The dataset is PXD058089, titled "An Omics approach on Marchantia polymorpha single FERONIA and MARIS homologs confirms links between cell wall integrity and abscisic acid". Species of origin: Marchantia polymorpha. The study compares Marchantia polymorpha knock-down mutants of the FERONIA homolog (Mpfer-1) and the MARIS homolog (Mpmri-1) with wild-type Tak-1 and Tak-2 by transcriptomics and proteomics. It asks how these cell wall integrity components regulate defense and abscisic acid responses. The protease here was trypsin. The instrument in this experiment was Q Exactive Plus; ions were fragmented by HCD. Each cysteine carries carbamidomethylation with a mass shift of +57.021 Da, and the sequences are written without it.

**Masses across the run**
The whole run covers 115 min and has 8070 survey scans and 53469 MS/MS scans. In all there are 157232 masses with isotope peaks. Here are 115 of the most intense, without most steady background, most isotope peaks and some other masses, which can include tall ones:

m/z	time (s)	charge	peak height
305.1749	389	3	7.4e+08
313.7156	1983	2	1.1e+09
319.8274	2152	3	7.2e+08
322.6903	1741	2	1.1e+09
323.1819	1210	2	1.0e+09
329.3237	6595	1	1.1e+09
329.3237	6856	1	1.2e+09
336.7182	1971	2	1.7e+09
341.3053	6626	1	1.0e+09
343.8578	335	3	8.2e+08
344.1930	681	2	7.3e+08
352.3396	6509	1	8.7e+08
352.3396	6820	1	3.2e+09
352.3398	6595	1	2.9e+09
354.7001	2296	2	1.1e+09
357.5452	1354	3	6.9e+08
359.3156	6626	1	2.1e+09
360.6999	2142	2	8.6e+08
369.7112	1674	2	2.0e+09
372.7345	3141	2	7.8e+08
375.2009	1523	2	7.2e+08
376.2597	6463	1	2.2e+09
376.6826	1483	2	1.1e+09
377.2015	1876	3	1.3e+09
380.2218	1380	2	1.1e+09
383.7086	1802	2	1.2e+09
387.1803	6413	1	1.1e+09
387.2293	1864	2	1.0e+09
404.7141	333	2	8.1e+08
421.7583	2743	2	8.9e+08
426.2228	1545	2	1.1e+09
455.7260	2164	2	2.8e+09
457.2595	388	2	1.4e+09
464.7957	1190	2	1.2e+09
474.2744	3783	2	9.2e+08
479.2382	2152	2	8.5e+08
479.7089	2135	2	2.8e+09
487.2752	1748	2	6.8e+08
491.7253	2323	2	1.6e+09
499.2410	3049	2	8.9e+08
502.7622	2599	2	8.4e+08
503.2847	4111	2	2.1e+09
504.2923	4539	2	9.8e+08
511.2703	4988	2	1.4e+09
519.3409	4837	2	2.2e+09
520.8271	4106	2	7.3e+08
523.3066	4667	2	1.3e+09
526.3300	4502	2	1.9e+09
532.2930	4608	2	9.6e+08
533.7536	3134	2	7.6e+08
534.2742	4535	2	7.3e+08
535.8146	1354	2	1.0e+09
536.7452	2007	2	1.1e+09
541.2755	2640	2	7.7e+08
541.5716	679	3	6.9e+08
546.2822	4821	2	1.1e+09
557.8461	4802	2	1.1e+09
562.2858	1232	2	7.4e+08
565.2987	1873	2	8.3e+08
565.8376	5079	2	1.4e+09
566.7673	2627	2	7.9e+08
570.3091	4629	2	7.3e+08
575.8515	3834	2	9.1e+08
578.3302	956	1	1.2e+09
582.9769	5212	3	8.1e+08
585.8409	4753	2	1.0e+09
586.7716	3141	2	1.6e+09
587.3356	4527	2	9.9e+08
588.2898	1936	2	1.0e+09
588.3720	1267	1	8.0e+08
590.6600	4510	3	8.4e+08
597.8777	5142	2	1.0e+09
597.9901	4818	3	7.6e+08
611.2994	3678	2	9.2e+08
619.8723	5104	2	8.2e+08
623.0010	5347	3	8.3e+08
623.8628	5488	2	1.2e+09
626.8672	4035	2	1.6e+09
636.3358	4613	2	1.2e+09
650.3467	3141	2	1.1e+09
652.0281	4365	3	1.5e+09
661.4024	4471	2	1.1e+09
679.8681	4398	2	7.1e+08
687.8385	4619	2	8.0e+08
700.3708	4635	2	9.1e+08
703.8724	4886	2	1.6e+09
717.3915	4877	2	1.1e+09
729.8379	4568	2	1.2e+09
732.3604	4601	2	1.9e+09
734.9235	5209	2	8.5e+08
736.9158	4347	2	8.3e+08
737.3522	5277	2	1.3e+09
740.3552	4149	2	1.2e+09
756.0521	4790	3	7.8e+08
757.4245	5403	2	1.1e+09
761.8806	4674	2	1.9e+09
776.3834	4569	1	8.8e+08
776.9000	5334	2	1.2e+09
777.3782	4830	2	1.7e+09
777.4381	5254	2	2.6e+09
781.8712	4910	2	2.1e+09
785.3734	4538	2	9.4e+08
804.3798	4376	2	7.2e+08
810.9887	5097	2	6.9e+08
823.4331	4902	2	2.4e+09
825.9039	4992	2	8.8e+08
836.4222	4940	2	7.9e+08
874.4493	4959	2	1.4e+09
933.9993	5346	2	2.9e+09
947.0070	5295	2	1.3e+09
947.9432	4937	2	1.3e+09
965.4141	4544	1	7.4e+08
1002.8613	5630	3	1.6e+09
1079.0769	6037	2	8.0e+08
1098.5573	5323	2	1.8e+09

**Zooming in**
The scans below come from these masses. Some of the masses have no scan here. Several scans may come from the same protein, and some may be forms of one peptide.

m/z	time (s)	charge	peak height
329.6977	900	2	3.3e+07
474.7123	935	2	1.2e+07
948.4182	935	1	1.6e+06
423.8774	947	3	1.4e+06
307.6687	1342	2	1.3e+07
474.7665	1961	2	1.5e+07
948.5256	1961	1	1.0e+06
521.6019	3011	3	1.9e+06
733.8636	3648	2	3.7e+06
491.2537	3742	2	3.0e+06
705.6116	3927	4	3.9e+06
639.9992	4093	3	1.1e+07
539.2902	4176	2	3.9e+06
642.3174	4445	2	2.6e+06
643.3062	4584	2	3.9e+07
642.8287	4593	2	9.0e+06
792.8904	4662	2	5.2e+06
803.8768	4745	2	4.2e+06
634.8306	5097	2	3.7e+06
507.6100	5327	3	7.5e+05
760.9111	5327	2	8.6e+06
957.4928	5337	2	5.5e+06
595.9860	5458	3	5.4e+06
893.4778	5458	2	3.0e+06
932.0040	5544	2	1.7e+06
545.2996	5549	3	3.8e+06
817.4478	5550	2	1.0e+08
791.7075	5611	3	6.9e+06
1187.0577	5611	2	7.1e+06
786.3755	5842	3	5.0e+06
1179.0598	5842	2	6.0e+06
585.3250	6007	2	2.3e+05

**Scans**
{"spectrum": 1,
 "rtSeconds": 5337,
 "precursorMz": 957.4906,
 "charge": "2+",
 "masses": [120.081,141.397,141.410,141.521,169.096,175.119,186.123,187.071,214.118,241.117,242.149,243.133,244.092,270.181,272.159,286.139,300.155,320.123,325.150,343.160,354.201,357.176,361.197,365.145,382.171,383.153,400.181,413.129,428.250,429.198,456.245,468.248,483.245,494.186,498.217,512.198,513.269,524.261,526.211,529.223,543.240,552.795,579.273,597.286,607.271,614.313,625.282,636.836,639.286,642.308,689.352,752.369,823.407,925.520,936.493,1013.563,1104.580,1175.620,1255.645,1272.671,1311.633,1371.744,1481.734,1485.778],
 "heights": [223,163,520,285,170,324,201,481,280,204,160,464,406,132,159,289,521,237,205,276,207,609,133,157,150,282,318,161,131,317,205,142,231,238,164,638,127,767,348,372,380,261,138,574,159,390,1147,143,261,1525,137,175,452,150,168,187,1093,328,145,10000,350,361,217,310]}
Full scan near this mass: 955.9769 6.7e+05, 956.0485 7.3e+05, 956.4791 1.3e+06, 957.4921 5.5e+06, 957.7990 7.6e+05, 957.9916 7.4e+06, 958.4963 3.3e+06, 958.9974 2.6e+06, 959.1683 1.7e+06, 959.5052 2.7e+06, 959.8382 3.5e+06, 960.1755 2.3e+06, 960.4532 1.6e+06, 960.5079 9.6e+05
Matches: {"GEIENVPAPAIAIDYWR": 0.99}
From: Ubiquinol oxidase (AXG93_4620s1360, A0A176VYI1)
Fragment matches: y11 at 1272.671 | b6 at 642.308 | b6-NH3 at 625.282 | y9 at 1104.580 | y3 at 524.261 | int IEN at 357.176 | b3 at 300.155 | b2 at 187.071 | int EI at 243.133 | y6 at 823.407 | int EN at 244.092 | a6 at 614.313 | b5 at 543.240 | y12 at 1371.744 | b5-NH3 at 526.211 | y10 at 1175.620 | y1 at 175.119 | b4 at 429.198 | y13 at 1485.778 | int NV at 214.118 | int ENV at 343.160 | y9^2 at 552.795 | y4 at 639.286 | int ENV-H2O at 325.150 | int IENV at 456.245 | int NV-CO at 186.123 | y5 at 752.369 | int PA at 169.096 | y7 at 936.493 | a3 at 272.159 | y11-NH3 at 1255.645 | y11^2 at 636.836 | y2 at 361.197

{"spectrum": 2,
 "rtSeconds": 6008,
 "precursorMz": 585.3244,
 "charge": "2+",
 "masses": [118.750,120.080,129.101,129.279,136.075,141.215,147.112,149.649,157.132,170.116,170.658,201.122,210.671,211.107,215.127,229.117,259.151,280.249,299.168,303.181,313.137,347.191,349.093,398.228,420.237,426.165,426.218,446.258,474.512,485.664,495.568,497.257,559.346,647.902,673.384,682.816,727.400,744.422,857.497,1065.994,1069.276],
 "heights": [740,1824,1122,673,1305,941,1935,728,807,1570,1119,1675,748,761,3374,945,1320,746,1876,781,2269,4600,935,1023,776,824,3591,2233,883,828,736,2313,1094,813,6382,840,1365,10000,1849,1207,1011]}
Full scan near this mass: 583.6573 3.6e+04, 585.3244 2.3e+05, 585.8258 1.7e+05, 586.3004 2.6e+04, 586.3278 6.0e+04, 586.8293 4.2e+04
Matches: no reliable match

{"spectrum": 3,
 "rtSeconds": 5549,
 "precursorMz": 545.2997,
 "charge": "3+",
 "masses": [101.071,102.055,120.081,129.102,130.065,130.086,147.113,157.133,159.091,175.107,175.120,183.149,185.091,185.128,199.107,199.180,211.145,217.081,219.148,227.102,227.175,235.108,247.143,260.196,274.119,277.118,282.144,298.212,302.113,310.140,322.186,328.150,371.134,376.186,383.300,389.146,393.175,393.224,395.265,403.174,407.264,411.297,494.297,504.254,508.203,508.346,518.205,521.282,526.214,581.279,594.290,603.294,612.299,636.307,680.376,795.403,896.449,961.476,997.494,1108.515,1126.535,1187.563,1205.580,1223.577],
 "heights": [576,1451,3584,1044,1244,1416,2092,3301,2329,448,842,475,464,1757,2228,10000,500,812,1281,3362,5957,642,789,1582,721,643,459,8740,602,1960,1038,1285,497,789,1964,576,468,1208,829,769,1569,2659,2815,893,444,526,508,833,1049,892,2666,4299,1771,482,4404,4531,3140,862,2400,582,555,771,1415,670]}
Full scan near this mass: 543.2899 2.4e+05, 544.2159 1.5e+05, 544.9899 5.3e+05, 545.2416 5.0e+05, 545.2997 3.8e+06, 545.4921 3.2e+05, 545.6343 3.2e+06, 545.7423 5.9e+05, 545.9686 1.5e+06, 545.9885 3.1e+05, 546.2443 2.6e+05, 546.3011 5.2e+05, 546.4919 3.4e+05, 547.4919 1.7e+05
Matches: {"IIAIPETTDWSFLK": 0.99}
From: glutathione transferase (AXG93_2752s2040, A0A176VTQ0)
Fragment matches: a2 at 199.180 | b3 at 298.212 | b2 at 227.175 | y6 at 795.403 | y5 at 680.376 | y10-H2O^2 at 603.294 | imm(F) at 120.081 | int PE at 227.102 | int IA-CO at 157.133 | y7 at 896.449 | y4 at 494.297 | b4 at 411.297 | y8 at 997.494 | imm(W) at 159.091 | int PE-CO at 199.107 | y1 at 147.113 | a4 at 383.300 | int PET-H2O at 310.140 | y10^2 at 612.299 | int IA at 185.128 | y2 at 260.196 | y3 at 407.264 | imm(E) at 102.055 | y1-NH3 at 130.086 | y10-H2O at 1205.580 | int PET at 328.150 | y1-H2O at 129.102 | int IAIP at 395.265 | int TD at 217.081 | int WS at 274.119 | int SF at 235.108 | int DW at 302.113 | int DWS at 389.146 | y9 at 1126.535 | b5 at 508.346 | int IP at 211.145 | int DWS-H2O at 371.134 | int IP-CO at 183.149

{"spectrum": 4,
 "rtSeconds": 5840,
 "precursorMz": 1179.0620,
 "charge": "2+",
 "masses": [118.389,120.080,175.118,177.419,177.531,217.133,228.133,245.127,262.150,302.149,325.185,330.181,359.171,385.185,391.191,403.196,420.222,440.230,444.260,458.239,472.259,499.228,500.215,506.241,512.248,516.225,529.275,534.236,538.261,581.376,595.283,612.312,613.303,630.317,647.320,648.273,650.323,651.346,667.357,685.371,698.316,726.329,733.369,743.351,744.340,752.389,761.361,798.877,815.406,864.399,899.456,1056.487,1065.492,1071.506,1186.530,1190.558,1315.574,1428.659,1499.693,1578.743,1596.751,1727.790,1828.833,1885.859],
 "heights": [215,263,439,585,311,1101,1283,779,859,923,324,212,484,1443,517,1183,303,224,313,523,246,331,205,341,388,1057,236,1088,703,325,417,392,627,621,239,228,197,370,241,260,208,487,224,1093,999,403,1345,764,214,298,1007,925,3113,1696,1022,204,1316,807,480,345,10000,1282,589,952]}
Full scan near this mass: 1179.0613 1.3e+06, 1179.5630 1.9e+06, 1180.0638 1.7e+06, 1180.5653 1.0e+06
Matches: {"LNPFGTMPALEDGDFTLFESR": 0.99}
From: glutathione transferase (AXG93_2752s2040, A0A176VTQ0)
Fragment matches: y14 at 1596.751 | y19^2 at 1065.492 | y9 at 1071.506 | b7 at 761.361 | y11 at 1315.574 | b2 at 228.133 | y15 at 1727.790 | int PFGT at 403.196 | int PF-CO at 217.133 | b7-H2O at 743.351 | int PFGTM at 534.236 | y10 at 1186.530 | y7 at 899.456 | b7-NH3 at 744.340 | y17 at 1885.859 | y19-H2O^2 at 1056.487 | int PFG at 302.149 | y2 at 262.150 | y12 at 1428.659 | int PF at 245.127 | y14^2 at 798.877 | y4 at 538.261 | b6 at 630.317 | y16 at 1828.833 | y3 at 391.191 | int NPF at 359.171 | y13 at 1499.693 | y1 at 175.118 | y6 at 752.389 | b6-H2O at 612.312 | b5-NH3 at 512.248 | y5 at 651.346 | y14-H2O at 1578.743 | b3 at 325.185 | y15^2 at 864.399 | imm(F) at 120.080 | b5 at 529.275 | a7 at 733.369

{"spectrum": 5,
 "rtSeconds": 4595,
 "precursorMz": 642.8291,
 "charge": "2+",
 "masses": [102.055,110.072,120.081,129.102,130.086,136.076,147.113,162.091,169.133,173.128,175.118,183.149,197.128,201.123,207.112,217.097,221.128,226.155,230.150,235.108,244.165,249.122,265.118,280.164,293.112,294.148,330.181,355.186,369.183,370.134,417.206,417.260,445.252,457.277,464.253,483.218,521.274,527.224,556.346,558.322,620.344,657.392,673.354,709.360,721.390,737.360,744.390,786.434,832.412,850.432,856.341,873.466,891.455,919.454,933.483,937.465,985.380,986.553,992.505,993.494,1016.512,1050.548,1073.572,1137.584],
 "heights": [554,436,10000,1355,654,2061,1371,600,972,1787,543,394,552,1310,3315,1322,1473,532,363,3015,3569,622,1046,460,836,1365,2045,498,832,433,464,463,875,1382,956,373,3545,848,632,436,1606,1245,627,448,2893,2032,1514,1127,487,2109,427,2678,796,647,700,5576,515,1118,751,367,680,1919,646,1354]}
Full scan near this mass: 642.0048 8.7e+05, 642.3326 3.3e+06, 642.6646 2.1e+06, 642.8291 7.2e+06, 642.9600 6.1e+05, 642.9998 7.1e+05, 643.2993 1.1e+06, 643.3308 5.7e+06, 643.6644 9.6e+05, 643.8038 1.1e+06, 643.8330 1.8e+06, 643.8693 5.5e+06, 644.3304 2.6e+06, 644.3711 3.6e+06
Matches: {"FSLSETVGGLM[+15.9949]K": 0.99}
From: Uncharacterized protein (AXG93_1860s1230, A0A176VEI6)
Fragment matches: imm(F) at 120.081 | y9 at 937.465 | y5 at 521.274 | a2 at 207.112 | b2 at 235.108 | y7 at 721.390 | y9-CH4SO at 873.466 | y8 at 850.432 | b3-H2O at 330.181 | y10 at 1050.548 | int SL-CO at 173.128 | y6 at 620.344 | y5-CH4SO at 457.277 | y1 at 147.113 | y2 at 294.148 | y1-H2O at 129.102 | y11 at 1137.584 | b2-H2O at 217.097 | int SL at 201.123 | y7-CH4SO at 657.392 | y8-CH4SO at 786.434 | y10-CH4SO at 986.553 | y4 at 464.253 | y1-NH3 at 130.086 | y9-H2O at 919.454 | y6-CH4SO at 556.346 | imm(E) at 102.055 | y2-CH4SO at 230.150

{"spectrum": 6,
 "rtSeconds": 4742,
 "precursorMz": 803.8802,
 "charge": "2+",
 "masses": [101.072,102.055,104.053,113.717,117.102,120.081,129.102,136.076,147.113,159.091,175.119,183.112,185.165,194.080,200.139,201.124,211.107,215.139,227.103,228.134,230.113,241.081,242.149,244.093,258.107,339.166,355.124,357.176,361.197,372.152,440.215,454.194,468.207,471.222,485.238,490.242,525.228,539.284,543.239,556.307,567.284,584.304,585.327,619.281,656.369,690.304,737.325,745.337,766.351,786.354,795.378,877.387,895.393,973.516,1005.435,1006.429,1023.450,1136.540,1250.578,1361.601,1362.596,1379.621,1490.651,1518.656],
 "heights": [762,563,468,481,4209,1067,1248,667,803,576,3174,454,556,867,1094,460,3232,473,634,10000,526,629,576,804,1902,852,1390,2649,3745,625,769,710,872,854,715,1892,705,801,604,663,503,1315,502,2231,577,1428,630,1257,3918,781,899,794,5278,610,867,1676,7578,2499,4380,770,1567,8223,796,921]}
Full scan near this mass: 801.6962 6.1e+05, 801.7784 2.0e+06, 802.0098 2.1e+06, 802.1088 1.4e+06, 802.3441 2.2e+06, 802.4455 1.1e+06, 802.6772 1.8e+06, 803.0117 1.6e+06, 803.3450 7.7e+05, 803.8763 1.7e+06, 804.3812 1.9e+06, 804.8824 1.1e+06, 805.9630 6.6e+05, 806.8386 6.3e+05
Matches: {"VQENLQEFEEWR": 0.99}
From: Nuclear pore complex protein (Mp_3g23360, A0AAF6B3Y2)
Fragment matches: b2 at 228.134 | y10 at 1379.621 | y7 at 1023.450 | y6 at 895.393 | y9 at 1250.578 | y5 at 766.351 | y2 at 361.197 | b2-NH3 at 211.107 | y1 at 175.119 | b3 at 357.176 | y8 at 1136.540 | y4 at 619.281 | int QE at 258.107 | y3 at 490.242 | y7-NH3 at 1006.429 | y10-NH3 at 1362.596 | b5 at 584.304 | y11-H2O^2 at 745.337 | a2 at 200.139 | imm(F) at 120.081 | y7-H2O at 1005.435 | b4 at 471.222 | b3-H2O at 339.166 | int EN at 244.093 | y11-NH3 at 1490.651 | y6-H2O at 877.387 | y10-H2O at 1361.601 | imm(Q) at 101.072 | int QENL at 485.238 | b4-NH3 at 454.194 | a5 at 556.307 | int QEN at 372.152 | imm(W) at 159.091 | int LQ at 242.149 | imm(E) at 102.055 | int QE-CO at 230.113

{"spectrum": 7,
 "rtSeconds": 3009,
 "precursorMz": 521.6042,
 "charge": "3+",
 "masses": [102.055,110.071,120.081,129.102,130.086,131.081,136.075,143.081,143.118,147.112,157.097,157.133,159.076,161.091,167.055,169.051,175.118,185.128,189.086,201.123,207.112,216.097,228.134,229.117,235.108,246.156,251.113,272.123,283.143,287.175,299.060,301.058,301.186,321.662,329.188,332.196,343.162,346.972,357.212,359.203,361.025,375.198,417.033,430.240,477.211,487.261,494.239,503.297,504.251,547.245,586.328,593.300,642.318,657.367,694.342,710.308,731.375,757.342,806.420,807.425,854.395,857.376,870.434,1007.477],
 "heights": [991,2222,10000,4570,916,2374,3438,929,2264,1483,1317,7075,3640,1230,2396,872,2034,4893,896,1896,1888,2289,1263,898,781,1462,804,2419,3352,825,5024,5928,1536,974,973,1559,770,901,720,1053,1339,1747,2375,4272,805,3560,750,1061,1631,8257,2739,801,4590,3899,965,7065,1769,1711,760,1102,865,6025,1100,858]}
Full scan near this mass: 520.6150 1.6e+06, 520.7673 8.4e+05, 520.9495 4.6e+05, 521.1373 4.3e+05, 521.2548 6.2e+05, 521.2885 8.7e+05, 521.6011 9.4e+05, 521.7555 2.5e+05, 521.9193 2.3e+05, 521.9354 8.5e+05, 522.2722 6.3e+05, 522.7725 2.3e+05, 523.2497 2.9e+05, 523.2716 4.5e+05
Matches: {"TGGIVQHLDPDAPSR": 0.99}
From: Nuclear pore complex protein (Mp_3g23360, A0AAF6B3Y2)
Fragment matches: y6 at 642.318 | y4 at 430.240 | b2 at 159.076 | a2 at 131.081 | b3 at 216.097 | imm(H) at 110.071 | y1 at 175.118 | y4-NH3^2 at 207.112 | y14^2 at 731.375 | y7 at 757.342 | y9^2 at 504.251 | int GGI at 228.134 | y8 at 870.434 | y3 at 359.203 | y6^2 at 321.662

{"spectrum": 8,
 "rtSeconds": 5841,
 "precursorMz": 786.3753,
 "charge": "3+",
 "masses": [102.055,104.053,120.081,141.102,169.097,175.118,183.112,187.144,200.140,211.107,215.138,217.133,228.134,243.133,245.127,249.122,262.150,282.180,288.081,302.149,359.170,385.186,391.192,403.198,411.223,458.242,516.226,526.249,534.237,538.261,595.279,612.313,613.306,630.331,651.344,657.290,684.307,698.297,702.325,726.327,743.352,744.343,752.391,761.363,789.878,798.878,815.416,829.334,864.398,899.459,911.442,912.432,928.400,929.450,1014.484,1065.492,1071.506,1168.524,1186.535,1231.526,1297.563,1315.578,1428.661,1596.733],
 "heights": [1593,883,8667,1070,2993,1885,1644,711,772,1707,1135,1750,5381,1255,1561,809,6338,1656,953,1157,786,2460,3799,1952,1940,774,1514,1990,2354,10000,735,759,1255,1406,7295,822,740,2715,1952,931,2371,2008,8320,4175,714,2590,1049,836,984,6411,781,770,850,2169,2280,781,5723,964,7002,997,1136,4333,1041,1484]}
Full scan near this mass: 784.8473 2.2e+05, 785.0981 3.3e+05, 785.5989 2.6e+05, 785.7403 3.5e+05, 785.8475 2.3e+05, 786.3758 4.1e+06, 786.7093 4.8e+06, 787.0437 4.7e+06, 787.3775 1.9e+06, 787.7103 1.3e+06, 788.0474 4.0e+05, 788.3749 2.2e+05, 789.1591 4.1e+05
Same neutral mass as scan 4, at another charge and at about the same time. Recurring here: that scan's y7, y9, y10, y11, y12, y14^2, y15^2 and y19^2.
Matches: {"LNPFGTMPALEDGDFTLFESR": 0.99}
From: glutathione transferase (AXG93_2752s2040, A0A176VTQ0)
Fragment matches: y4 at 538.261 | imm(F) at 120.081 | y6 at 752.391 | y5 at 651.344 | y10 at 1186.535 | y7 at 899.459 | y2 at 262.150 | y9 at 1071.506 | b2 at 228.134 | y11 at 1315.578 | b7 at 761.363 | y3 at 391.192 | int PA at 169.097 | y14^2 at 798.878 | b7-H2O at 743.352 | int PFGTM at 534.237 | y8 at 1014.484 | b9 at 929.450 | b7-NH3 at 744.343 | int PALED at 526.249 | int PFGT at 403.198 | int PALE at 411.223 | y1 at 175.118 | b2-NH3 at 211.107 | int PAL at 282.180 | imm(E) at 102.055 | y2-NH3 at 245.127 | int LE at 243.133 | int PFG at 302.149 | y11-H2O at 1297.563 | int TL at 215.138 | int PA-CO at 141.102 | y12 at 1428.661 | y15^2 at 864.398 | y10-H2O at 1168.524 | int DGD at 288.081 | imm(M) at 104.053 | int FT at 249.122 | int NPF at 359.170 | b9-H2O at 911.442 | y19^2 at 1065.492 | a2 at 200.140 | b9-NH3 at 912.432 | b6-H2O at 612.313 | y14-H2O^2 at 789.878 | int TL-CO at 187.144

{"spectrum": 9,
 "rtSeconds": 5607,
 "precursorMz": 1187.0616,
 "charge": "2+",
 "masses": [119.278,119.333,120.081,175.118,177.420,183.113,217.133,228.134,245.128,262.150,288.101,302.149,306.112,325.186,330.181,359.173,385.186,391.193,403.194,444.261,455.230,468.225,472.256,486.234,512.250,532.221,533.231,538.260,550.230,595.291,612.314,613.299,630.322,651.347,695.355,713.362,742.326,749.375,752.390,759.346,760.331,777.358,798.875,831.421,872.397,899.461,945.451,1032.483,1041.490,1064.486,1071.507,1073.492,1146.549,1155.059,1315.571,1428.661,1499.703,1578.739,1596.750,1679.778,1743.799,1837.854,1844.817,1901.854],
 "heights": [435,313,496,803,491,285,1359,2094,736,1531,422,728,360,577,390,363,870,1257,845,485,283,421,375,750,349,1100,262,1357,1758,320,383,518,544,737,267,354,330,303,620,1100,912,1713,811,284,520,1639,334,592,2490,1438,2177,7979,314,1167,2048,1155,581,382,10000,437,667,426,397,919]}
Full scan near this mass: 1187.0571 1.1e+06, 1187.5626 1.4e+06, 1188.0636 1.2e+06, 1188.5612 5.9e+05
Compared with scan 4, this peptide measures about 16.00 Da heavier. The peaks in common include scan 4's y6, y7, y9, y11, y12, y13, y14 and y14^2. Moved by the same mass, divided by the ion's charge: that scan's b7 to 777.358, y15 to 1743.799, y15^2 to 872.397, y16 to 1844.817, y17 to 1901.854.
Matches: {"LNPFGTM[+15.9949]PALEDGDFTLFESR": 0.98}
From: glutathione transferase (AXG93_2752s2040, A0A176VTQ0)
Fragment matches: y14 at 1596.750 | y19^2 at 1073.492 | y19-CH4SO^2 at 1041.490 | y9 at 1071.507 | b2 at 228.134 | y11 at 1315.571 | int PFGTM[+15.9949] at 550.230 | b7 at 777.358 | y7 at 899.461 | y2 at 262.150 | y19-H2O^2 at 1064.486 | int PF-CO at 217.133 | y4 at 538.260 | y3 at 391.193 | prec-CH4SO^2 at 1155.059 | y12 at 1428.661 | b7-H2O at 759.346 | y17 at 1901.854 | b7-NH3 at 760.331 | int PFGT at 403.194 | y14^2 at 798.875 | y1 at 175.118 | y5 at 651.347 | int PF at 245.128 | int PFG at 302.149 | y15 at 1743.799 | y6 at 752.390 | y13 at 1499.703 | b3 at 325.186 | b6 at 630.322 | y15^2 at 872.397 | b6-NH3 at 613.299 | imm(F) at 120.081 | a4 at 444.261 | y15-CH4SO at 1679.778 | y17-CH4SO at 1837.854 | int GTM[+15.9949]-H2O at 288.101 | y16 at 1844.817 | b6-H2O at 612.314 | y14-H2O at 1578.739 | b4 at 472.256 | int NPF at 359.173 | int GTM[+15.9949] at 306.112 | b7-CH4SO at 713.362 | b5-NH3 at 512.250 | b9 at 945.451 | b4-NH3 at 455.230

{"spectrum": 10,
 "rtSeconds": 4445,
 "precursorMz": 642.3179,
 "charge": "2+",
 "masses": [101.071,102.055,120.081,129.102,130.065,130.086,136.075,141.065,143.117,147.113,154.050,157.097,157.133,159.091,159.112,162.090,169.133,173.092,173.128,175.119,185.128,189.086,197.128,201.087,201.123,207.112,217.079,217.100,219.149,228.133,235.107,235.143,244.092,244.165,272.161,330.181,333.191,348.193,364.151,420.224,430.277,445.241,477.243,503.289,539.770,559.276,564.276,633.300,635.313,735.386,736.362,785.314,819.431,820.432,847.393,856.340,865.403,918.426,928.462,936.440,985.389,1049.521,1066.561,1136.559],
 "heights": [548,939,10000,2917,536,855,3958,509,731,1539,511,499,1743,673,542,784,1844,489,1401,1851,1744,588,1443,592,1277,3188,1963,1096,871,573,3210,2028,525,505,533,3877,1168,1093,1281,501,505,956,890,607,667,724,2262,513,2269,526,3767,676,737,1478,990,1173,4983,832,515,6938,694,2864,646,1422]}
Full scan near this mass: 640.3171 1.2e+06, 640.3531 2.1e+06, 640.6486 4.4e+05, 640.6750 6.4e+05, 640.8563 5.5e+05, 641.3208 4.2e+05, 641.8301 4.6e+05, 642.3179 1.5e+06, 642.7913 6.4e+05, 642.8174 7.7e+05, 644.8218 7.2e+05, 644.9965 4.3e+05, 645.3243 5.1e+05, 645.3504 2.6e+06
Matches: {"FSLAETASGSWK": 0.99}
From: Uncharacterized protein (AXG93_1860s1230, A0A176VEI6)
Fragment matches: imm(F) at 120.081 | y9 at 936.440 | y8 at 865.403 | b3-H2O at 330.181 | y7 at 736.362 | b2 at 235.107 | a2 at 207.112 | y1-H2O at 129.102 | y10 at 1049.521 | y6 at 635.313 | y5 at 564.276 | int LA at 185.128 | int LA-CO at 157.133 | y1 at 147.113 | y11 at 1136.559 | int SL-CO at 173.128 | int SL at 201.123 | y2 at 333.191 | b3 at 348.193 | y8-H2O at 847.393 | imm(E) at 102.055 | y4 at 477.243 | y1-NH3 at 130.086 | y9-H2O at 918.426 | imm(W) at 159.091 | int AE at 201.087 | int SLA at 272.161 | y3 at 420.224 | int TA at 173.092

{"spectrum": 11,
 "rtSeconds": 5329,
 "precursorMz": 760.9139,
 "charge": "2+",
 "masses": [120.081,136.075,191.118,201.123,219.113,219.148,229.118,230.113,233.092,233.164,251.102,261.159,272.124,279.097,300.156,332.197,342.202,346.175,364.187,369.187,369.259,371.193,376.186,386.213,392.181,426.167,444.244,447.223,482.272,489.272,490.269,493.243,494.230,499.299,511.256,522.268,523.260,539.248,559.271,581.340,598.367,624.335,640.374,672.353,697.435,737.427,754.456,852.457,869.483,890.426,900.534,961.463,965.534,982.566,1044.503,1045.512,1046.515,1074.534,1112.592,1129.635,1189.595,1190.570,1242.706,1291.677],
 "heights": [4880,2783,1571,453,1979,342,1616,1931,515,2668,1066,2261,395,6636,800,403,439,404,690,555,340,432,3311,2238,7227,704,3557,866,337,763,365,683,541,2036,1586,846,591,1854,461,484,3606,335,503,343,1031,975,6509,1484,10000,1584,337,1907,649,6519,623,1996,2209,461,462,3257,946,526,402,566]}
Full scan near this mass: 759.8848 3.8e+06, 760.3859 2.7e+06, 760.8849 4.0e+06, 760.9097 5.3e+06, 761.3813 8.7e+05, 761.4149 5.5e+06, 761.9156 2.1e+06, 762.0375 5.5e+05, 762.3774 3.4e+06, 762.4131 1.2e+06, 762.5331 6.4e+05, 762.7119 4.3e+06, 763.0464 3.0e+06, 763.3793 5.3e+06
Matches: {"YDLFIDGVVIRPN": 0.90}
From: Uncharacterized protein (AXG93_1860s1230, A0A176VEI6)
Fragment matches: y8 at 869.483 | b3 at 392.181 | b2 at 279.097 | y9 at 982.566 | y7 at 754.456 | imm(F) at 120.081 | y5 at 598.367 | int DLF at 376.186 | y10 at 1129.635 | imm(Y) at 136.075 | int LF-CO at 233.164 | int LF at 261.159 | y3 at 386.213 | y4 at 499.299 | y2 at 230.113 | b4 at 539.248 | int DL at 229.118 | a4 at 511.256 | y8-NH3 at 852.457 | a2 at 251.102 | y6 at 697.435 | y7-NH3 at 737.427 | int DLFI at 489.272 | a3 at 364.187 | y9-NH3 at 965.534 | y3-NH3 at 369.187 | y5-NH3 at 581.340 | int DL-CO at 201.123 | int DGVV at 371.193 | int DGV at 272.124 | int VIR at 369.259 | y4-NH3 at 482.272

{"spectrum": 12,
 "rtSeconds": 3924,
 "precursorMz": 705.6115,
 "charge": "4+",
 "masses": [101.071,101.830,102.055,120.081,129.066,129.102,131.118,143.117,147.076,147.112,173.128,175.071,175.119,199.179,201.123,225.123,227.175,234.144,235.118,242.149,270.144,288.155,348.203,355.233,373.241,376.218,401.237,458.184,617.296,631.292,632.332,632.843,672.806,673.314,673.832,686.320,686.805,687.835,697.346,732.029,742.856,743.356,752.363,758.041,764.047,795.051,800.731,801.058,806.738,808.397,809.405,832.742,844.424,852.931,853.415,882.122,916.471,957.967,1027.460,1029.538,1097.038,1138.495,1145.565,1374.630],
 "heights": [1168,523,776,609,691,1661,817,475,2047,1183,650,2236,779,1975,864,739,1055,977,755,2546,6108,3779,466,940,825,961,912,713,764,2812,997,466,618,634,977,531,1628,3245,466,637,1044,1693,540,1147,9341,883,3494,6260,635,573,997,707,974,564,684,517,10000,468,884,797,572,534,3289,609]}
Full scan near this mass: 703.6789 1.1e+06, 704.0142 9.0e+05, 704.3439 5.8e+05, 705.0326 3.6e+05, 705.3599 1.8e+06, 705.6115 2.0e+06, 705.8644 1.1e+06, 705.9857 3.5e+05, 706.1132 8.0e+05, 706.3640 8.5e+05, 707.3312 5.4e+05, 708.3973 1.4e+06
Matches: {"SSLIQPGTSDKSPEQPHIPLTNDAASK picked at isotope +1": 0.99}
From: Mandelate racemase/muconate lactonizing enzyme C-terminal domain-containing protein (AXG93_723s1220, A0A176VBP3)
Fragment matches: y9 at 916.471 | y22^3 at 764.047 | b3-H2O at 270.144 | b3 at 288.155 | y22^2 at 1145.565 | int IQ at 242.149 | b2 at 175.071 | a2 at 147.076 | int LI-CO at 199.179 | y1-H2O at 129.102 | y1 at 147.112 | imm(Q) at 101.071 | int LI at 227.175 | y12^2 at 632.332 | y15^2 at 809.405 | y2 at 234.144 | y24^3 at 844.424 | y4 at 376.218 | int LIQ at 355.233 | b4 at 401.237 | int SL at 201.123 | a4 at 373.241 | imm(E) at 102.055 | int PH at 235.118 | int PGTSD at 458.184 | int SL-CO at 173.128 | y23^3 at 806.738 | y21^2 at 1097.038 | y16^2 at 852.931 | y25^3 at 882.122 | int PHI at 348.203

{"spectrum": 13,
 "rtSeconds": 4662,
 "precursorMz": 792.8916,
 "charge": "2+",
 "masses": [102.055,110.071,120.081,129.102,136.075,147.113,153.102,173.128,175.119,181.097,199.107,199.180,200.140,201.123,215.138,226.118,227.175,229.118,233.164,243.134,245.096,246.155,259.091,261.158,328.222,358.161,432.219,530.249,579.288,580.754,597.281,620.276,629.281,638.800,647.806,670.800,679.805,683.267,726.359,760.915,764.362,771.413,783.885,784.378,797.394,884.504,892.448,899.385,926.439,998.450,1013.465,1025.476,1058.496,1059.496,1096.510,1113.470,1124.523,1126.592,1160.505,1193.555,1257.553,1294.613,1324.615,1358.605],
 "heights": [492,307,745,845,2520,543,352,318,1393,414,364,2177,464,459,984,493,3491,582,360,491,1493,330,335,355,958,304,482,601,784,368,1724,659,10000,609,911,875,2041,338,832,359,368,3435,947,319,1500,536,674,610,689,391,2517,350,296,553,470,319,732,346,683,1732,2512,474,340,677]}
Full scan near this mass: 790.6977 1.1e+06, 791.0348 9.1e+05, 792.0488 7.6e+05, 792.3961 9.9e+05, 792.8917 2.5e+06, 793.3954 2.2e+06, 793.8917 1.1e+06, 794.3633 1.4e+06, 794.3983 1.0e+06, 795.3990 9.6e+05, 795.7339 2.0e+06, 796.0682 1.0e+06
Matches: {"ILTPM[+15.9949]SEAFFQER": 0.99}
From: Ubiquinol oxidase (AXG93_4620s1360, A0A176VYI1)
Fragment matches: y10^2 at 629.281 | b2 at 227.175 | y8 at 1013.465 | y10 at 1257.553 | a2 at 199.180 | y11^2 at 679.805 | y10-CH4SO at 1193.555 | y10-CH4SO^2 at 597.281 | y6 at 797.394 | int PM[+15.9949] at 245.096 | y1 at 175.119 | int LT at 215.138 | b3 at 328.222 | prec-H2O^2 at 783.885 | y11-CH4SO^2 at 647.806 | y11-H2O^2 at 670.800 | y5 at 726.359 | y4 at 579.288 | imm(F) at 120.081 | y7 at 926.439 | y9 at 1160.505 | y11 at 1358.605 | y10-H2O^2 at 620.276 | imm(E) at 102.055 | y3 at 432.219 | y11-CH4SO at 1294.613 | y9-CH4SO at 1096.510 | int TP-H2O at 181.097 | y9^2 at 580.754 | int TP at 199.107 | prec-NH3^2 at 784.378

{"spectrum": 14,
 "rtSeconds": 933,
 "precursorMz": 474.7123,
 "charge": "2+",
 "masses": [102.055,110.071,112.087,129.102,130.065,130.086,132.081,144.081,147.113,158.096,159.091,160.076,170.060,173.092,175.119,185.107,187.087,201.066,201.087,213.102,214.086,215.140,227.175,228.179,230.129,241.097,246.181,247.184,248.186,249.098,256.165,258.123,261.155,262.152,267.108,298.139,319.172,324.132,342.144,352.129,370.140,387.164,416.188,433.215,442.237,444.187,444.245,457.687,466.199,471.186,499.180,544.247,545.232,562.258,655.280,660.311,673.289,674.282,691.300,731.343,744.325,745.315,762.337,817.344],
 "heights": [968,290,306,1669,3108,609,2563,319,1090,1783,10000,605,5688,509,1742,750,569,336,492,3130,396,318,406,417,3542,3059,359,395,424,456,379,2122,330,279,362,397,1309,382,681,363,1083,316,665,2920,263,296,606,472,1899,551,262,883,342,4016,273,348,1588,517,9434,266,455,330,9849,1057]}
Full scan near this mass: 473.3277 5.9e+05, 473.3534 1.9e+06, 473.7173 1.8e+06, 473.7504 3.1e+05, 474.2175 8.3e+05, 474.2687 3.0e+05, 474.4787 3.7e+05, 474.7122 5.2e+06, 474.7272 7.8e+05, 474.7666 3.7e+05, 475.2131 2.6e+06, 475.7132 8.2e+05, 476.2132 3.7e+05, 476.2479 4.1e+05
Matches: {"WAEENGSR": 0.99}
From: Uncharacterized protein (AXG93_1860s1230, A0A176VEI6)
Fragment matches: imm(W) at 159.091 | y7 at 762.337 | y6 at 691.300 | y5 at 562.258 | a2 at 230.129 | y4 at 433.215 | b2 at 258.123 | prec-NH3^2 at 466.199 | y1 at 175.119 | y6-H2O at 673.289 | y3 at 319.172 | imm(E) at 102.055 | y5-H2O at 544.247 | y4-NH3 at 416.188 | int AE-CO at 173.092 | int AE at 201.087 | y7-H2O at 744.325 | y5-NH3 at 545.232 | y7-NH3 at 745.315 | b3 at 387.164 | imm(R-NH3) at 112.087 | y2 at 262.152

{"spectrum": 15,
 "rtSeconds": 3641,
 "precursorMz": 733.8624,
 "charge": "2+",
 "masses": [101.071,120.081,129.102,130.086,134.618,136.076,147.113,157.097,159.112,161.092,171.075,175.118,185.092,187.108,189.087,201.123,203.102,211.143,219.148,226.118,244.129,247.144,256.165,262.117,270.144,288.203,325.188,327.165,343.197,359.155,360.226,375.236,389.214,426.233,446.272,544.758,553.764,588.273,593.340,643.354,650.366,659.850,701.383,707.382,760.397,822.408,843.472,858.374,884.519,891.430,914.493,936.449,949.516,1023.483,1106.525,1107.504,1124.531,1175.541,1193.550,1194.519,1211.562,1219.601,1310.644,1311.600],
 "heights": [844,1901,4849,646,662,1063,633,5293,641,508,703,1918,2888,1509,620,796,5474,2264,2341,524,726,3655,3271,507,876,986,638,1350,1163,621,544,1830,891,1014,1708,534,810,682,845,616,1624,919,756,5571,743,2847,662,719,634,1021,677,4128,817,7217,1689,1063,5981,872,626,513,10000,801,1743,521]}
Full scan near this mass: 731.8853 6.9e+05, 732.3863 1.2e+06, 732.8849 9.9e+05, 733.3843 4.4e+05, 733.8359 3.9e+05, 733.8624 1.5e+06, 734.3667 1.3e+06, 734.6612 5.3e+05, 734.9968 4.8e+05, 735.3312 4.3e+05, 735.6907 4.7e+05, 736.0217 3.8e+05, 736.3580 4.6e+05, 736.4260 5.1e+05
Matches: no confident match

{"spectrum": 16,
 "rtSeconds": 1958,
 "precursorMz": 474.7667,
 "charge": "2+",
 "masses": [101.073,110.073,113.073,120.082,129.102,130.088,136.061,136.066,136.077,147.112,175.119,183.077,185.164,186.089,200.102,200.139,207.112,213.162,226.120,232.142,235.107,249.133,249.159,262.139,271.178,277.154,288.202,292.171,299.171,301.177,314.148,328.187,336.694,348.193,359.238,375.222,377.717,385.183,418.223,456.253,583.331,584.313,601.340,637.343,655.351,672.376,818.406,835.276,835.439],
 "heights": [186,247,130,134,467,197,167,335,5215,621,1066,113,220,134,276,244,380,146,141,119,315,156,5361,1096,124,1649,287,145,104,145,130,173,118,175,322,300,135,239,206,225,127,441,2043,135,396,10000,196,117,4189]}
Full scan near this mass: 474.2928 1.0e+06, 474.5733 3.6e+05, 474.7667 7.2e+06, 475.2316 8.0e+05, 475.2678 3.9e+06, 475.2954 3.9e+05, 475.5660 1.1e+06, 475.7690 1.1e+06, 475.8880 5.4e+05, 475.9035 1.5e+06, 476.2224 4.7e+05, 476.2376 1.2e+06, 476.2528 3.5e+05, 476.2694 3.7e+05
Matches: {"IYAQNAIR": 0.99}
From: Uncharacterized protein (Mp_3g15320, A0AAF6B120)
Fragment matches: y6 at 672.376 | a2 at 249.159 | imm(Y) at 136.077 | y7 at 835.439 | y5 at 601.340 | b2 at 277.154 | y1 at 175.119 | y5-NH3 at 584.313 | y6-NH3 at 655.351 | int YA-CO at 207.112 | y3 at 359.238 | int YA at 235.107 | y2 at 288.202 | int AQ at 200.102 | int AQNA at 385.183 | y4-NH3 at 456.253 | y7^2 at 418.223 | y7-NH3 at 818.406 | b3 at 348.193 | y5^2 at 301.177 | int AQN at 314.148 | y2-NH3 at 271.178 | y6^2 at 336.694 | int NAI at 299.171

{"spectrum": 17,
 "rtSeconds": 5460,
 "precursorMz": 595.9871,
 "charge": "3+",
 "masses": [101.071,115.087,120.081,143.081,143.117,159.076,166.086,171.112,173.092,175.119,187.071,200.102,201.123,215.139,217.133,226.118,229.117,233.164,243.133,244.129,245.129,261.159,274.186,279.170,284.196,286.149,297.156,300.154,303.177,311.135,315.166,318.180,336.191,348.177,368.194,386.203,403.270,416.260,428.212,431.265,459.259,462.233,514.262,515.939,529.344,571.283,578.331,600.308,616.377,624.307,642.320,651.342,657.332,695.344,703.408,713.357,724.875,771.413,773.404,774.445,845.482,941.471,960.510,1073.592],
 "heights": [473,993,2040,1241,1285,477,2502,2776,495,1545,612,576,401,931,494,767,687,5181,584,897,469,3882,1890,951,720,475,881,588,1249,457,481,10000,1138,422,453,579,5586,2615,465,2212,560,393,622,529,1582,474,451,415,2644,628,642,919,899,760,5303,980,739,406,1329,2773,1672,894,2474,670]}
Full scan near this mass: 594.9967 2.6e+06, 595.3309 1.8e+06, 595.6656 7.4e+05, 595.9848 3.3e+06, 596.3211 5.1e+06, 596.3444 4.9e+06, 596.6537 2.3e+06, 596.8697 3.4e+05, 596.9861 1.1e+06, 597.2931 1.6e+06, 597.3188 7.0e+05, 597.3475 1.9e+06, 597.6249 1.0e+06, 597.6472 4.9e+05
Matches: {"AATAAQQALDAASSLLQR": 0.99}
From: Nuclear pore complex protein (Mp_3g23360, A0AAF6B3Y2)
Fragment matches: y6 at 703.408 | y7 at 774.445 | y5 at 616.377 | y3 at 416.260 | y9 at 960.510 | y8 at 845.482 | y4 at 529.344 | y1 at 175.119 | y2 at 303.177 | b2 at 143.081 | a2 at 115.087 | b8 at 713.357 | b3 at 244.129 | b10 at 941.471 | b4-H2O at 297.156 | b3-H2O at 226.118 | b8-H2O at 695.344 | y10 at 1073.592 | b7 at 642.320 | b7-H2O at 624.307 | b6 at 514.262 | int ALD at 300.154 | b5 at 386.203 | b4 at 315.166 | y2-NH3 at 286.149 | imm(Q) at 101.071 | int QALD at 428.212 | b5-H2O at 368.194

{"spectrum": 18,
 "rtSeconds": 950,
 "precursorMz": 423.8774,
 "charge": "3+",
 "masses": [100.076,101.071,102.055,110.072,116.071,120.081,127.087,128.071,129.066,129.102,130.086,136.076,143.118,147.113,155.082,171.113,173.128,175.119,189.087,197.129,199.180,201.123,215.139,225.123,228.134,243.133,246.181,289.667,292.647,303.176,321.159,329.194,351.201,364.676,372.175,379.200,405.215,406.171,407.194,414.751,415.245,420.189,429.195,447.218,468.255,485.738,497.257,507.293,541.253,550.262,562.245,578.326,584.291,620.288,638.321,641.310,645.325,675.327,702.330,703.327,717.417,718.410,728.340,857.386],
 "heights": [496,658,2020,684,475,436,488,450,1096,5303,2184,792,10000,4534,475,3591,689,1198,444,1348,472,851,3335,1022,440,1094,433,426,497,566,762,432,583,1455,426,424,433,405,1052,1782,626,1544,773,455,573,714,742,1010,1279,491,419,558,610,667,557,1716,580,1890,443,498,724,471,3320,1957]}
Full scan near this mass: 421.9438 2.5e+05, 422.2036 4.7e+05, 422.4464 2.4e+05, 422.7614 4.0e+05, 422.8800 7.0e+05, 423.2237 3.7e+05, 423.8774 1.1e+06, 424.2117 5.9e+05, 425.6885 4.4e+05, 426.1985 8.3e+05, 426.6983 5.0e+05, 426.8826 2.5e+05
Matches: {"AVELESGSGHQR": 0.99}
From: Nuclear pore complex protein (Mp_3g23360, A0AAF6B3Y2)
Fragment matches: a2 at 143.118 | b2 at 171.113 | int EL-CO at 215.139 | y7 at 728.340 | imm(E) at 102.055 | y8 at 857.386 | y6 at 641.310 | y8-H2O^2 at 420.189 | y7^2 at 364.676 | y10-H2O^2 at 541.253 | y1 at 175.119 | int EL at 243.133 | int EL-H2O at 225.123 | y8^2 at 429.195 | y6^2 at 321.159 | y4 at 497.257 | y9^2 at 485.738 | imm(H) at 110.072 | imm(Q) at 101.071 | y5 at 584.291 | y2 at 303.176 | y5^2 at 292.647 | y10^2 at 550.262 | int ELE at 372.175

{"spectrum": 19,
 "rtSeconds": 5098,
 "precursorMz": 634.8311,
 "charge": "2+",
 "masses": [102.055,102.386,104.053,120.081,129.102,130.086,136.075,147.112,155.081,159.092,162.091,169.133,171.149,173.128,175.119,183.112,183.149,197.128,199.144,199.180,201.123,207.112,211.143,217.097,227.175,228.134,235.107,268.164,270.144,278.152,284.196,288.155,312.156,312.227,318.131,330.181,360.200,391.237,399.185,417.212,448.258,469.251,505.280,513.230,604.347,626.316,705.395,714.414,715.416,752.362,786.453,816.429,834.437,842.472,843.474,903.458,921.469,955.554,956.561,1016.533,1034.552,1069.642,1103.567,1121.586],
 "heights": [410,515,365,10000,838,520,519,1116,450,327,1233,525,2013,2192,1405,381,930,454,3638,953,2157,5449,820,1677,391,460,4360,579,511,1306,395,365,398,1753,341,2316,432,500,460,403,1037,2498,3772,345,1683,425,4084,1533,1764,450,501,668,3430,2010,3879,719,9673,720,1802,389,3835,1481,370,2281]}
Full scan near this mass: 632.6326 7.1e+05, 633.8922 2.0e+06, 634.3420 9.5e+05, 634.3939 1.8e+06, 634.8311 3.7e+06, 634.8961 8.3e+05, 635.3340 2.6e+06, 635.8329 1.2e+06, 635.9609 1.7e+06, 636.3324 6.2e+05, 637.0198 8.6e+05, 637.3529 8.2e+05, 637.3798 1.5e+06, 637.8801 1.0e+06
Relative to scan 5, this peptide measures about 16.00 Da lighter. Recurring here: scan 5's b2 and y1. Moved by the same mass: scan 5's y2 to 278.152, y4 to 448.258, y5 to 505.280, y6 to 604.347, y7 to 705.395.
Matches: {"FSLSETVGGLMK": 0.99}
From: Uncharacterized protein (AXG93_1860s1230, A0A176VEI6)
Fragment matches: imm(F) at 120.081 | y9 at 921.469 | a2 at 207.112 | b2 at 235.107 | y7 at 705.395 | y10 at 1034.552 | y5 at 505.280 | y8 at 834.437 | b3-H2O at 330.181 | y11 at 1121.586 | int SL-CO at 173.128 | int SL at 201.123 | y6 at 604.347 | b2-H2O at 217.097 | y2 at 278.152 | y1 at 147.112 | y4 at 448.258 | y1-H2O at 129.102 | y9-H2O at 903.458 | y8-H2O at 816.429 | y1-NH3 at 130.086 | int SLS-H2O at 270.144 | y3 at 391.237 | int GGL at 228.134 | prec-NH3^2 at 626.316 | imm(E) at 102.055 | b4-H2O at 417.212 | y10-H2O at 1016.533 | int SL-H2O at 183.112 | y11-H2O at 1103.567 | imm(M) at 104.053 | int SLS at 288.155 | int SET at 318.131

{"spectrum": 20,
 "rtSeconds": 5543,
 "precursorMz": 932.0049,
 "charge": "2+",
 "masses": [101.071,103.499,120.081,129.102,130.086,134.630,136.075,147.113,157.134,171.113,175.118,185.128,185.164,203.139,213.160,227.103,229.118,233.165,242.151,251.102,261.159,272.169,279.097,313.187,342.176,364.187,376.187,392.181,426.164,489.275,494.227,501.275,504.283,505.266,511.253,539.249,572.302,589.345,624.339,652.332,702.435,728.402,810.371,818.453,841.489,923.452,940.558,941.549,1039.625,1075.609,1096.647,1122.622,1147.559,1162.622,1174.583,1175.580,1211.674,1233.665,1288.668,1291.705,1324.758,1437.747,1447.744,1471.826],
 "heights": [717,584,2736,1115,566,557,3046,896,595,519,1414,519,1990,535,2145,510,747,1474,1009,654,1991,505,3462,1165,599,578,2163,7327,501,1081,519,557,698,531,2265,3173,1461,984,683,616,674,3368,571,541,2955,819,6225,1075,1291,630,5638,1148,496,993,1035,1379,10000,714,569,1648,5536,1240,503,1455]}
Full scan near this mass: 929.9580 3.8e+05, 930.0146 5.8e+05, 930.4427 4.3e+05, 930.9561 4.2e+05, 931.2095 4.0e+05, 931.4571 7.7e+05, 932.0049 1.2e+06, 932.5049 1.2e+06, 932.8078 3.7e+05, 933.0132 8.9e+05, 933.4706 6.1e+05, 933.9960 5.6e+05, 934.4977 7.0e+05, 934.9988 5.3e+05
Compared with scan 11, this peptide measures about 342.18 Da heavier. Shared peaks include scan 11's b2, b3 and b4. Moved by the same mass: scan 11's y2 to 572.302 (y6 here), y3 to 728.402 (y7 here), y4 to 841.489 (y8 here), y5 to 940.558 (y9 here), y6 to 1039.625 (y10 here).
Matches: {"YDLFIDGVVIRPNSALA": 0.99}
From: Uncharacterized protein (AXG93_1860s1230, A0A176VEI6)
Fragment matches: y12 at 1211.674 | b3 at 392.181 | y9 at 940.558 | y11 at 1096.647 | y13 at 1324.758 | b2 at 279.097 | y7 at 728.402 | b4 at 539.249 | imm(Y) at 136.075 | y8 at 841.489 | imm(F) at 120.081 | a4 at 511.253 | int DLF at 376.187 | int VI at 213.160 | int LF at 261.159 | int VI-CO at 185.164 | b11 at 1291.705 | int LF-CO at 233.165 | y6 at 572.302 | y14 at 1471.826 | y10 at 1039.625 | b8 at 923.452 | int DL at 229.118 | a5 at 624.339 | a2 at 251.102 | b5 at 652.332 | a3 at 364.187 | y2 at 203.139 | y2-H2O at 185.128

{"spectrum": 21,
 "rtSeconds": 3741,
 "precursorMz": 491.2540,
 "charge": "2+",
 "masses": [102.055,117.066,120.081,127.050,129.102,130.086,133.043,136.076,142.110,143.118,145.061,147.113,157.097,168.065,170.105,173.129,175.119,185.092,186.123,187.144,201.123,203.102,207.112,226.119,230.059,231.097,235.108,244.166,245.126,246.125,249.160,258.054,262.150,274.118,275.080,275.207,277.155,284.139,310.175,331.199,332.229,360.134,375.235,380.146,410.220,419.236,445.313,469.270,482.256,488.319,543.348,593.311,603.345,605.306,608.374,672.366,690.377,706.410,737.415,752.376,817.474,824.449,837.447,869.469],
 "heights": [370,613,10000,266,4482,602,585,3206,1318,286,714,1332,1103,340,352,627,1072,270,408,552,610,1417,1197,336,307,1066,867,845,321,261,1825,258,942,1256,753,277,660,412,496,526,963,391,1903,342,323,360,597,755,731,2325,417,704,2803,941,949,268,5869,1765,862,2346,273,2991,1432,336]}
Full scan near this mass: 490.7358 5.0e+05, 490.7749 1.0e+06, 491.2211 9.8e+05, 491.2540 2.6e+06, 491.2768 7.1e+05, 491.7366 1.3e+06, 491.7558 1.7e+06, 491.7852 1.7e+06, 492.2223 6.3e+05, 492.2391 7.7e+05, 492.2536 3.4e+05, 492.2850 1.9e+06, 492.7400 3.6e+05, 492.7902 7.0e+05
Matches: {"GSFSDIISR": 0.99}
From: Nuclear pore complex protein (Mp_3g23360, A0AAF6B3Y2)
Fragment matches: imm(F) at 120.081 | y6 at 690.377 | y5 at 603.345 | y4 at 488.319 | y3 at 375.235 | y7 at 837.447 | b3-H2O at 274.118 | int SF-CO at 207.112 | y1 at 175.119 | y2 at 262.150 | int SF at 235.108 | b2 at 145.061 | int IS-CO at 173.129 | a2 at 117.066 | int IS at 201.123 | y7-H2O^2 at 410.220 | y2-NH3 at 245.126 | y6-H2O at 672.366 | b2-H2O at 127.050

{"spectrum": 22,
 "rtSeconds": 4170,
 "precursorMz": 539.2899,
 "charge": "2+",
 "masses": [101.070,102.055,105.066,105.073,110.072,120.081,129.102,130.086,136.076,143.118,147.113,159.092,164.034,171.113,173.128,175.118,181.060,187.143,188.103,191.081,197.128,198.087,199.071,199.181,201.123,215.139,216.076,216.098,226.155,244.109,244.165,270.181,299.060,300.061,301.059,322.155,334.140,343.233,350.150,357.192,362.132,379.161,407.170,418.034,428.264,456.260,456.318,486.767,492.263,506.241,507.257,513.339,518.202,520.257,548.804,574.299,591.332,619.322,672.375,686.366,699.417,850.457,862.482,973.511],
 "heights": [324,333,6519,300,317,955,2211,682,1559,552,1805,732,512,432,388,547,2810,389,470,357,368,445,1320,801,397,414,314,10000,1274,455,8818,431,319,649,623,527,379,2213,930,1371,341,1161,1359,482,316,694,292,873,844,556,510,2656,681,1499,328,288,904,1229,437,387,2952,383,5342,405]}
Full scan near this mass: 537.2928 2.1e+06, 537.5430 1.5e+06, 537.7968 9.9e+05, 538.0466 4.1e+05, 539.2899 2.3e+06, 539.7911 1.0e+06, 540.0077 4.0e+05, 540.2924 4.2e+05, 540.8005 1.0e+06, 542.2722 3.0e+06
Matches: {"SQYWGIVPK": 0.99}
From: Ubiquinol oxidase (AXG93_4620s1360, A0A176VYI1)
Fragment matches: b2 at 216.098 | y2 at 244.165 | y7 at 862.482 | y6 at 699.417 | y5 at 513.339 | y3 at 343.233 | y1-H2O at 129.102 | y1 at 147.113 | imm(Y) at 136.076 | int YWGI at 520.257 | int WGI at 357.192 | int YWG at 407.170 | b2-NH3 at 199.071 | y2-H2O at 226.155 | b3 at 379.161 | int YW at 350.150 | imm(W) at 159.092 | int WGIV at 456.260 | y1-NH3 at 130.086 | int GI-CO at 143.118 | int YW-CO at 322.155 | a2 at 188.103 | int WG at 244.109 | b2-H2O at 198.087 | int GI at 171.113 | int GIV at 270.181 | y8-NH3 at 973.511 | int VP at 197.128 | b3-NH3 at 362.132 | imm(Q) at 101.070 | y4 at 456.318

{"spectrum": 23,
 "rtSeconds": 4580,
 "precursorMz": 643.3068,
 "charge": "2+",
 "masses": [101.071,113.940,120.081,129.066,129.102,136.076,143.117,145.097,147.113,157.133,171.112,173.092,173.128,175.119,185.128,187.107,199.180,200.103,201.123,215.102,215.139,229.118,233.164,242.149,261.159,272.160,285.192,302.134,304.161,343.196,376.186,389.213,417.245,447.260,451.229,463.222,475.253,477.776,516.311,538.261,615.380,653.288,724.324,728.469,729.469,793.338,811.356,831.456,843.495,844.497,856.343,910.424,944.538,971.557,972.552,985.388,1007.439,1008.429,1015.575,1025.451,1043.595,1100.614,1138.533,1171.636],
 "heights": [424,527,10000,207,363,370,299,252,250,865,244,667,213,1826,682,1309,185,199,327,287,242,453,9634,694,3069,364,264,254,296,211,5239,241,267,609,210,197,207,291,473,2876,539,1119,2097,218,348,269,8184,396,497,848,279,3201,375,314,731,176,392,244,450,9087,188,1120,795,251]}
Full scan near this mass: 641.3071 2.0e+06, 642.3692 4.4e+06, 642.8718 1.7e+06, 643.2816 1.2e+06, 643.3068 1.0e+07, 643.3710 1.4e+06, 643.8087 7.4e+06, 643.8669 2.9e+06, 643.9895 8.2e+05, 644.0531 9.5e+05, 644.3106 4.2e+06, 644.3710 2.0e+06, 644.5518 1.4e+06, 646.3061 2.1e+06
Matches: {"FLDVSADSFER": 0.99}
From: Short-chain dehydrogenase/reductase SDR (AXG93_4542s1380, A0A176W0M7)
Fragment matches: imm(F) at 120.081 | a2 at 233.164 | y9 at 1025.451 | y7 at 811.356 | b3 at 376.186 | y8 at 910.424 | b2 at 261.159 | y4 at 538.261 | y6 at 724.324 | y1 at 175.119 | int VS at 187.107 | y5 at 653.288 | y10 at 1138.533 | a4 at 447.260 | int LD at 229.118 | y9-H2O at 1007.439 | int LD-CO at 201.123 | y2 at 304.161 | int DV at 215.102 | y7-H2O at 793.338 | int DVS at 302.134 | y9-NH3 at 1008.429 | y3 at 451.229 | b4 at 475.253

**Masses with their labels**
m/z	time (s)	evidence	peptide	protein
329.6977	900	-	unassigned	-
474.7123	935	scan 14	WAEENGSR	Uncharacterized protein (A0A176VEI6)
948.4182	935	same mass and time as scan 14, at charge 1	WAEENGSR	Uncharacterized protein (A0A176VEI6)
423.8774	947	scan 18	AVELESGSGHQR	Nuclear pore complex protein (A0AAF6B3Y2)
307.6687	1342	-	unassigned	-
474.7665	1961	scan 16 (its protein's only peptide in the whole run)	IYAQNAIR	Uncharacterized protein (A0AAF6B120) (rests on one peptide)
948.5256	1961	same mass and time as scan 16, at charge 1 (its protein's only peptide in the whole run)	IYAQNAIR	Uncharacterized protein (A0AAF6B120) (rests on one peptide)
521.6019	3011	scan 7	TGGIVQHLDPDAPSR	Nuclear pore complex protein (A0AAF6B3Y2)
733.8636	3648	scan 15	unassigned	-
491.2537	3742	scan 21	GSFSDIISR	Nuclear pore complex protein (A0AAF6B3Y2)
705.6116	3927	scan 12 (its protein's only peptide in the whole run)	SSLIQPGTSDKSPEQPHIPLTNDAASK picked at isotope +1	Mandelate racemase/muconate lactonizing enzyme C-terminal domain-containing protein (A0A176VBP3) (rests on one peptide)
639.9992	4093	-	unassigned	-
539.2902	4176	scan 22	SQYWGIVPK	Ubiquinol oxidase (A0A176VYI1)
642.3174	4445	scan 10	FSLAETASGSWK	Uncharacterized protein (A0A176VEI6)
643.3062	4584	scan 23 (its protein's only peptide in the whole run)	FLDVSADSFER	Short-chain dehydrogenase/reductase SDR (A0A176W0M7) (rests on one peptide)
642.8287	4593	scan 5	FSLSETVGGLM[+15.9949]K	Uncharacterized protein (A0A176VEI6)
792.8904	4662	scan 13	ILTPM[+15.9949]SEAFFQER	Ubiquinol oxidase (A0A176VYI1)
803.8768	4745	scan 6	VQENLQEFEEWR	Nuclear pore complex protein (A0AAF6B3Y2)
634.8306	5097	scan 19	FSLSETVGGLMK	Uncharacterized protein (A0A176VEI6)
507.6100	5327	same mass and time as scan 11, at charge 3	YDLFIDGVVIRPN	Uncharacterized protein (A0A176VEI6)
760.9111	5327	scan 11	YDLFIDGVVIRPN	Uncharacterized protein (A0A176VEI6)
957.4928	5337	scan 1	GEIENVPAPAIAIDYWR	Ubiquinol oxidase (A0A176VYI1)
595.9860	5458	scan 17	AATAAQQALDAASSLLQR	Nuclear pore complex protein (A0AAF6B3Y2)
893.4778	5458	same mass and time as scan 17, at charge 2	AATAAQQALDAASSLLQR	Nuclear pore complex protein (A0AAF6B3Y2)
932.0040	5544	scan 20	YDLFIDGVVIRPNSALA	Uncharacterized protein (A0A176VEI6)
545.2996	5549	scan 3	IIAIPETTDWSFLK	glutathione transferase (A0A176VTQ0)
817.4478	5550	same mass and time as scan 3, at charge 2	IIAIPETTDWSFLK	glutathione transferase (A0A176VTQ0)
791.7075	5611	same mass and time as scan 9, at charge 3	LNPFGTM[+15.9949]PALEDGDFTLFESR	glutathione transferase (A0A176VTQ0)
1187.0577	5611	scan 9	LNPFGTM[+15.9949]PALEDGDFTLFESR	glutathione transferase (A0A176VTQ0)
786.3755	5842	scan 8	LNPFGTMPALEDGDFTLFESR	glutathione transferase (A0A176VTQ0)
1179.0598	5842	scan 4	LNPFGTMPALEDGDFTLFESR	glutathione transferase (A0A176VTQ0)
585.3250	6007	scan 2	unassigned	-

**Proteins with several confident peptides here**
- Scans 1, 13 and 22: 3 peptides of Ubiquinol oxidase (AXG93_4620s1360, A0A176VYI1). These scans cover residues 109-117, 167-179 and 295-311 of its 359 residues.
- Scans 3, 4, 8 and 9: 2 peptides of glutathione transferase (AXG93_2752s2040, A0A176VTQ0). These scans cover residues 47-67 and 207-220 of its 222 residues.
- Scans 5, 10, 11, 14, 19 and 20: 5 peptides of Uncharacterized protein (AXG93_1860s1230, A0A176VEI6). These scans cover residues 246-257, 400-407 and 512-540 of its 540 residues.
- Scans 6, 7, 17, 18 and 21: 5 peptides of Nuclear pore complex protein (Mp_3g23360, A0AAF6B3Y2). These scans cover residues 322-336, 421-432, 701-709, 820-831 and 866-883 of its 1126 residues.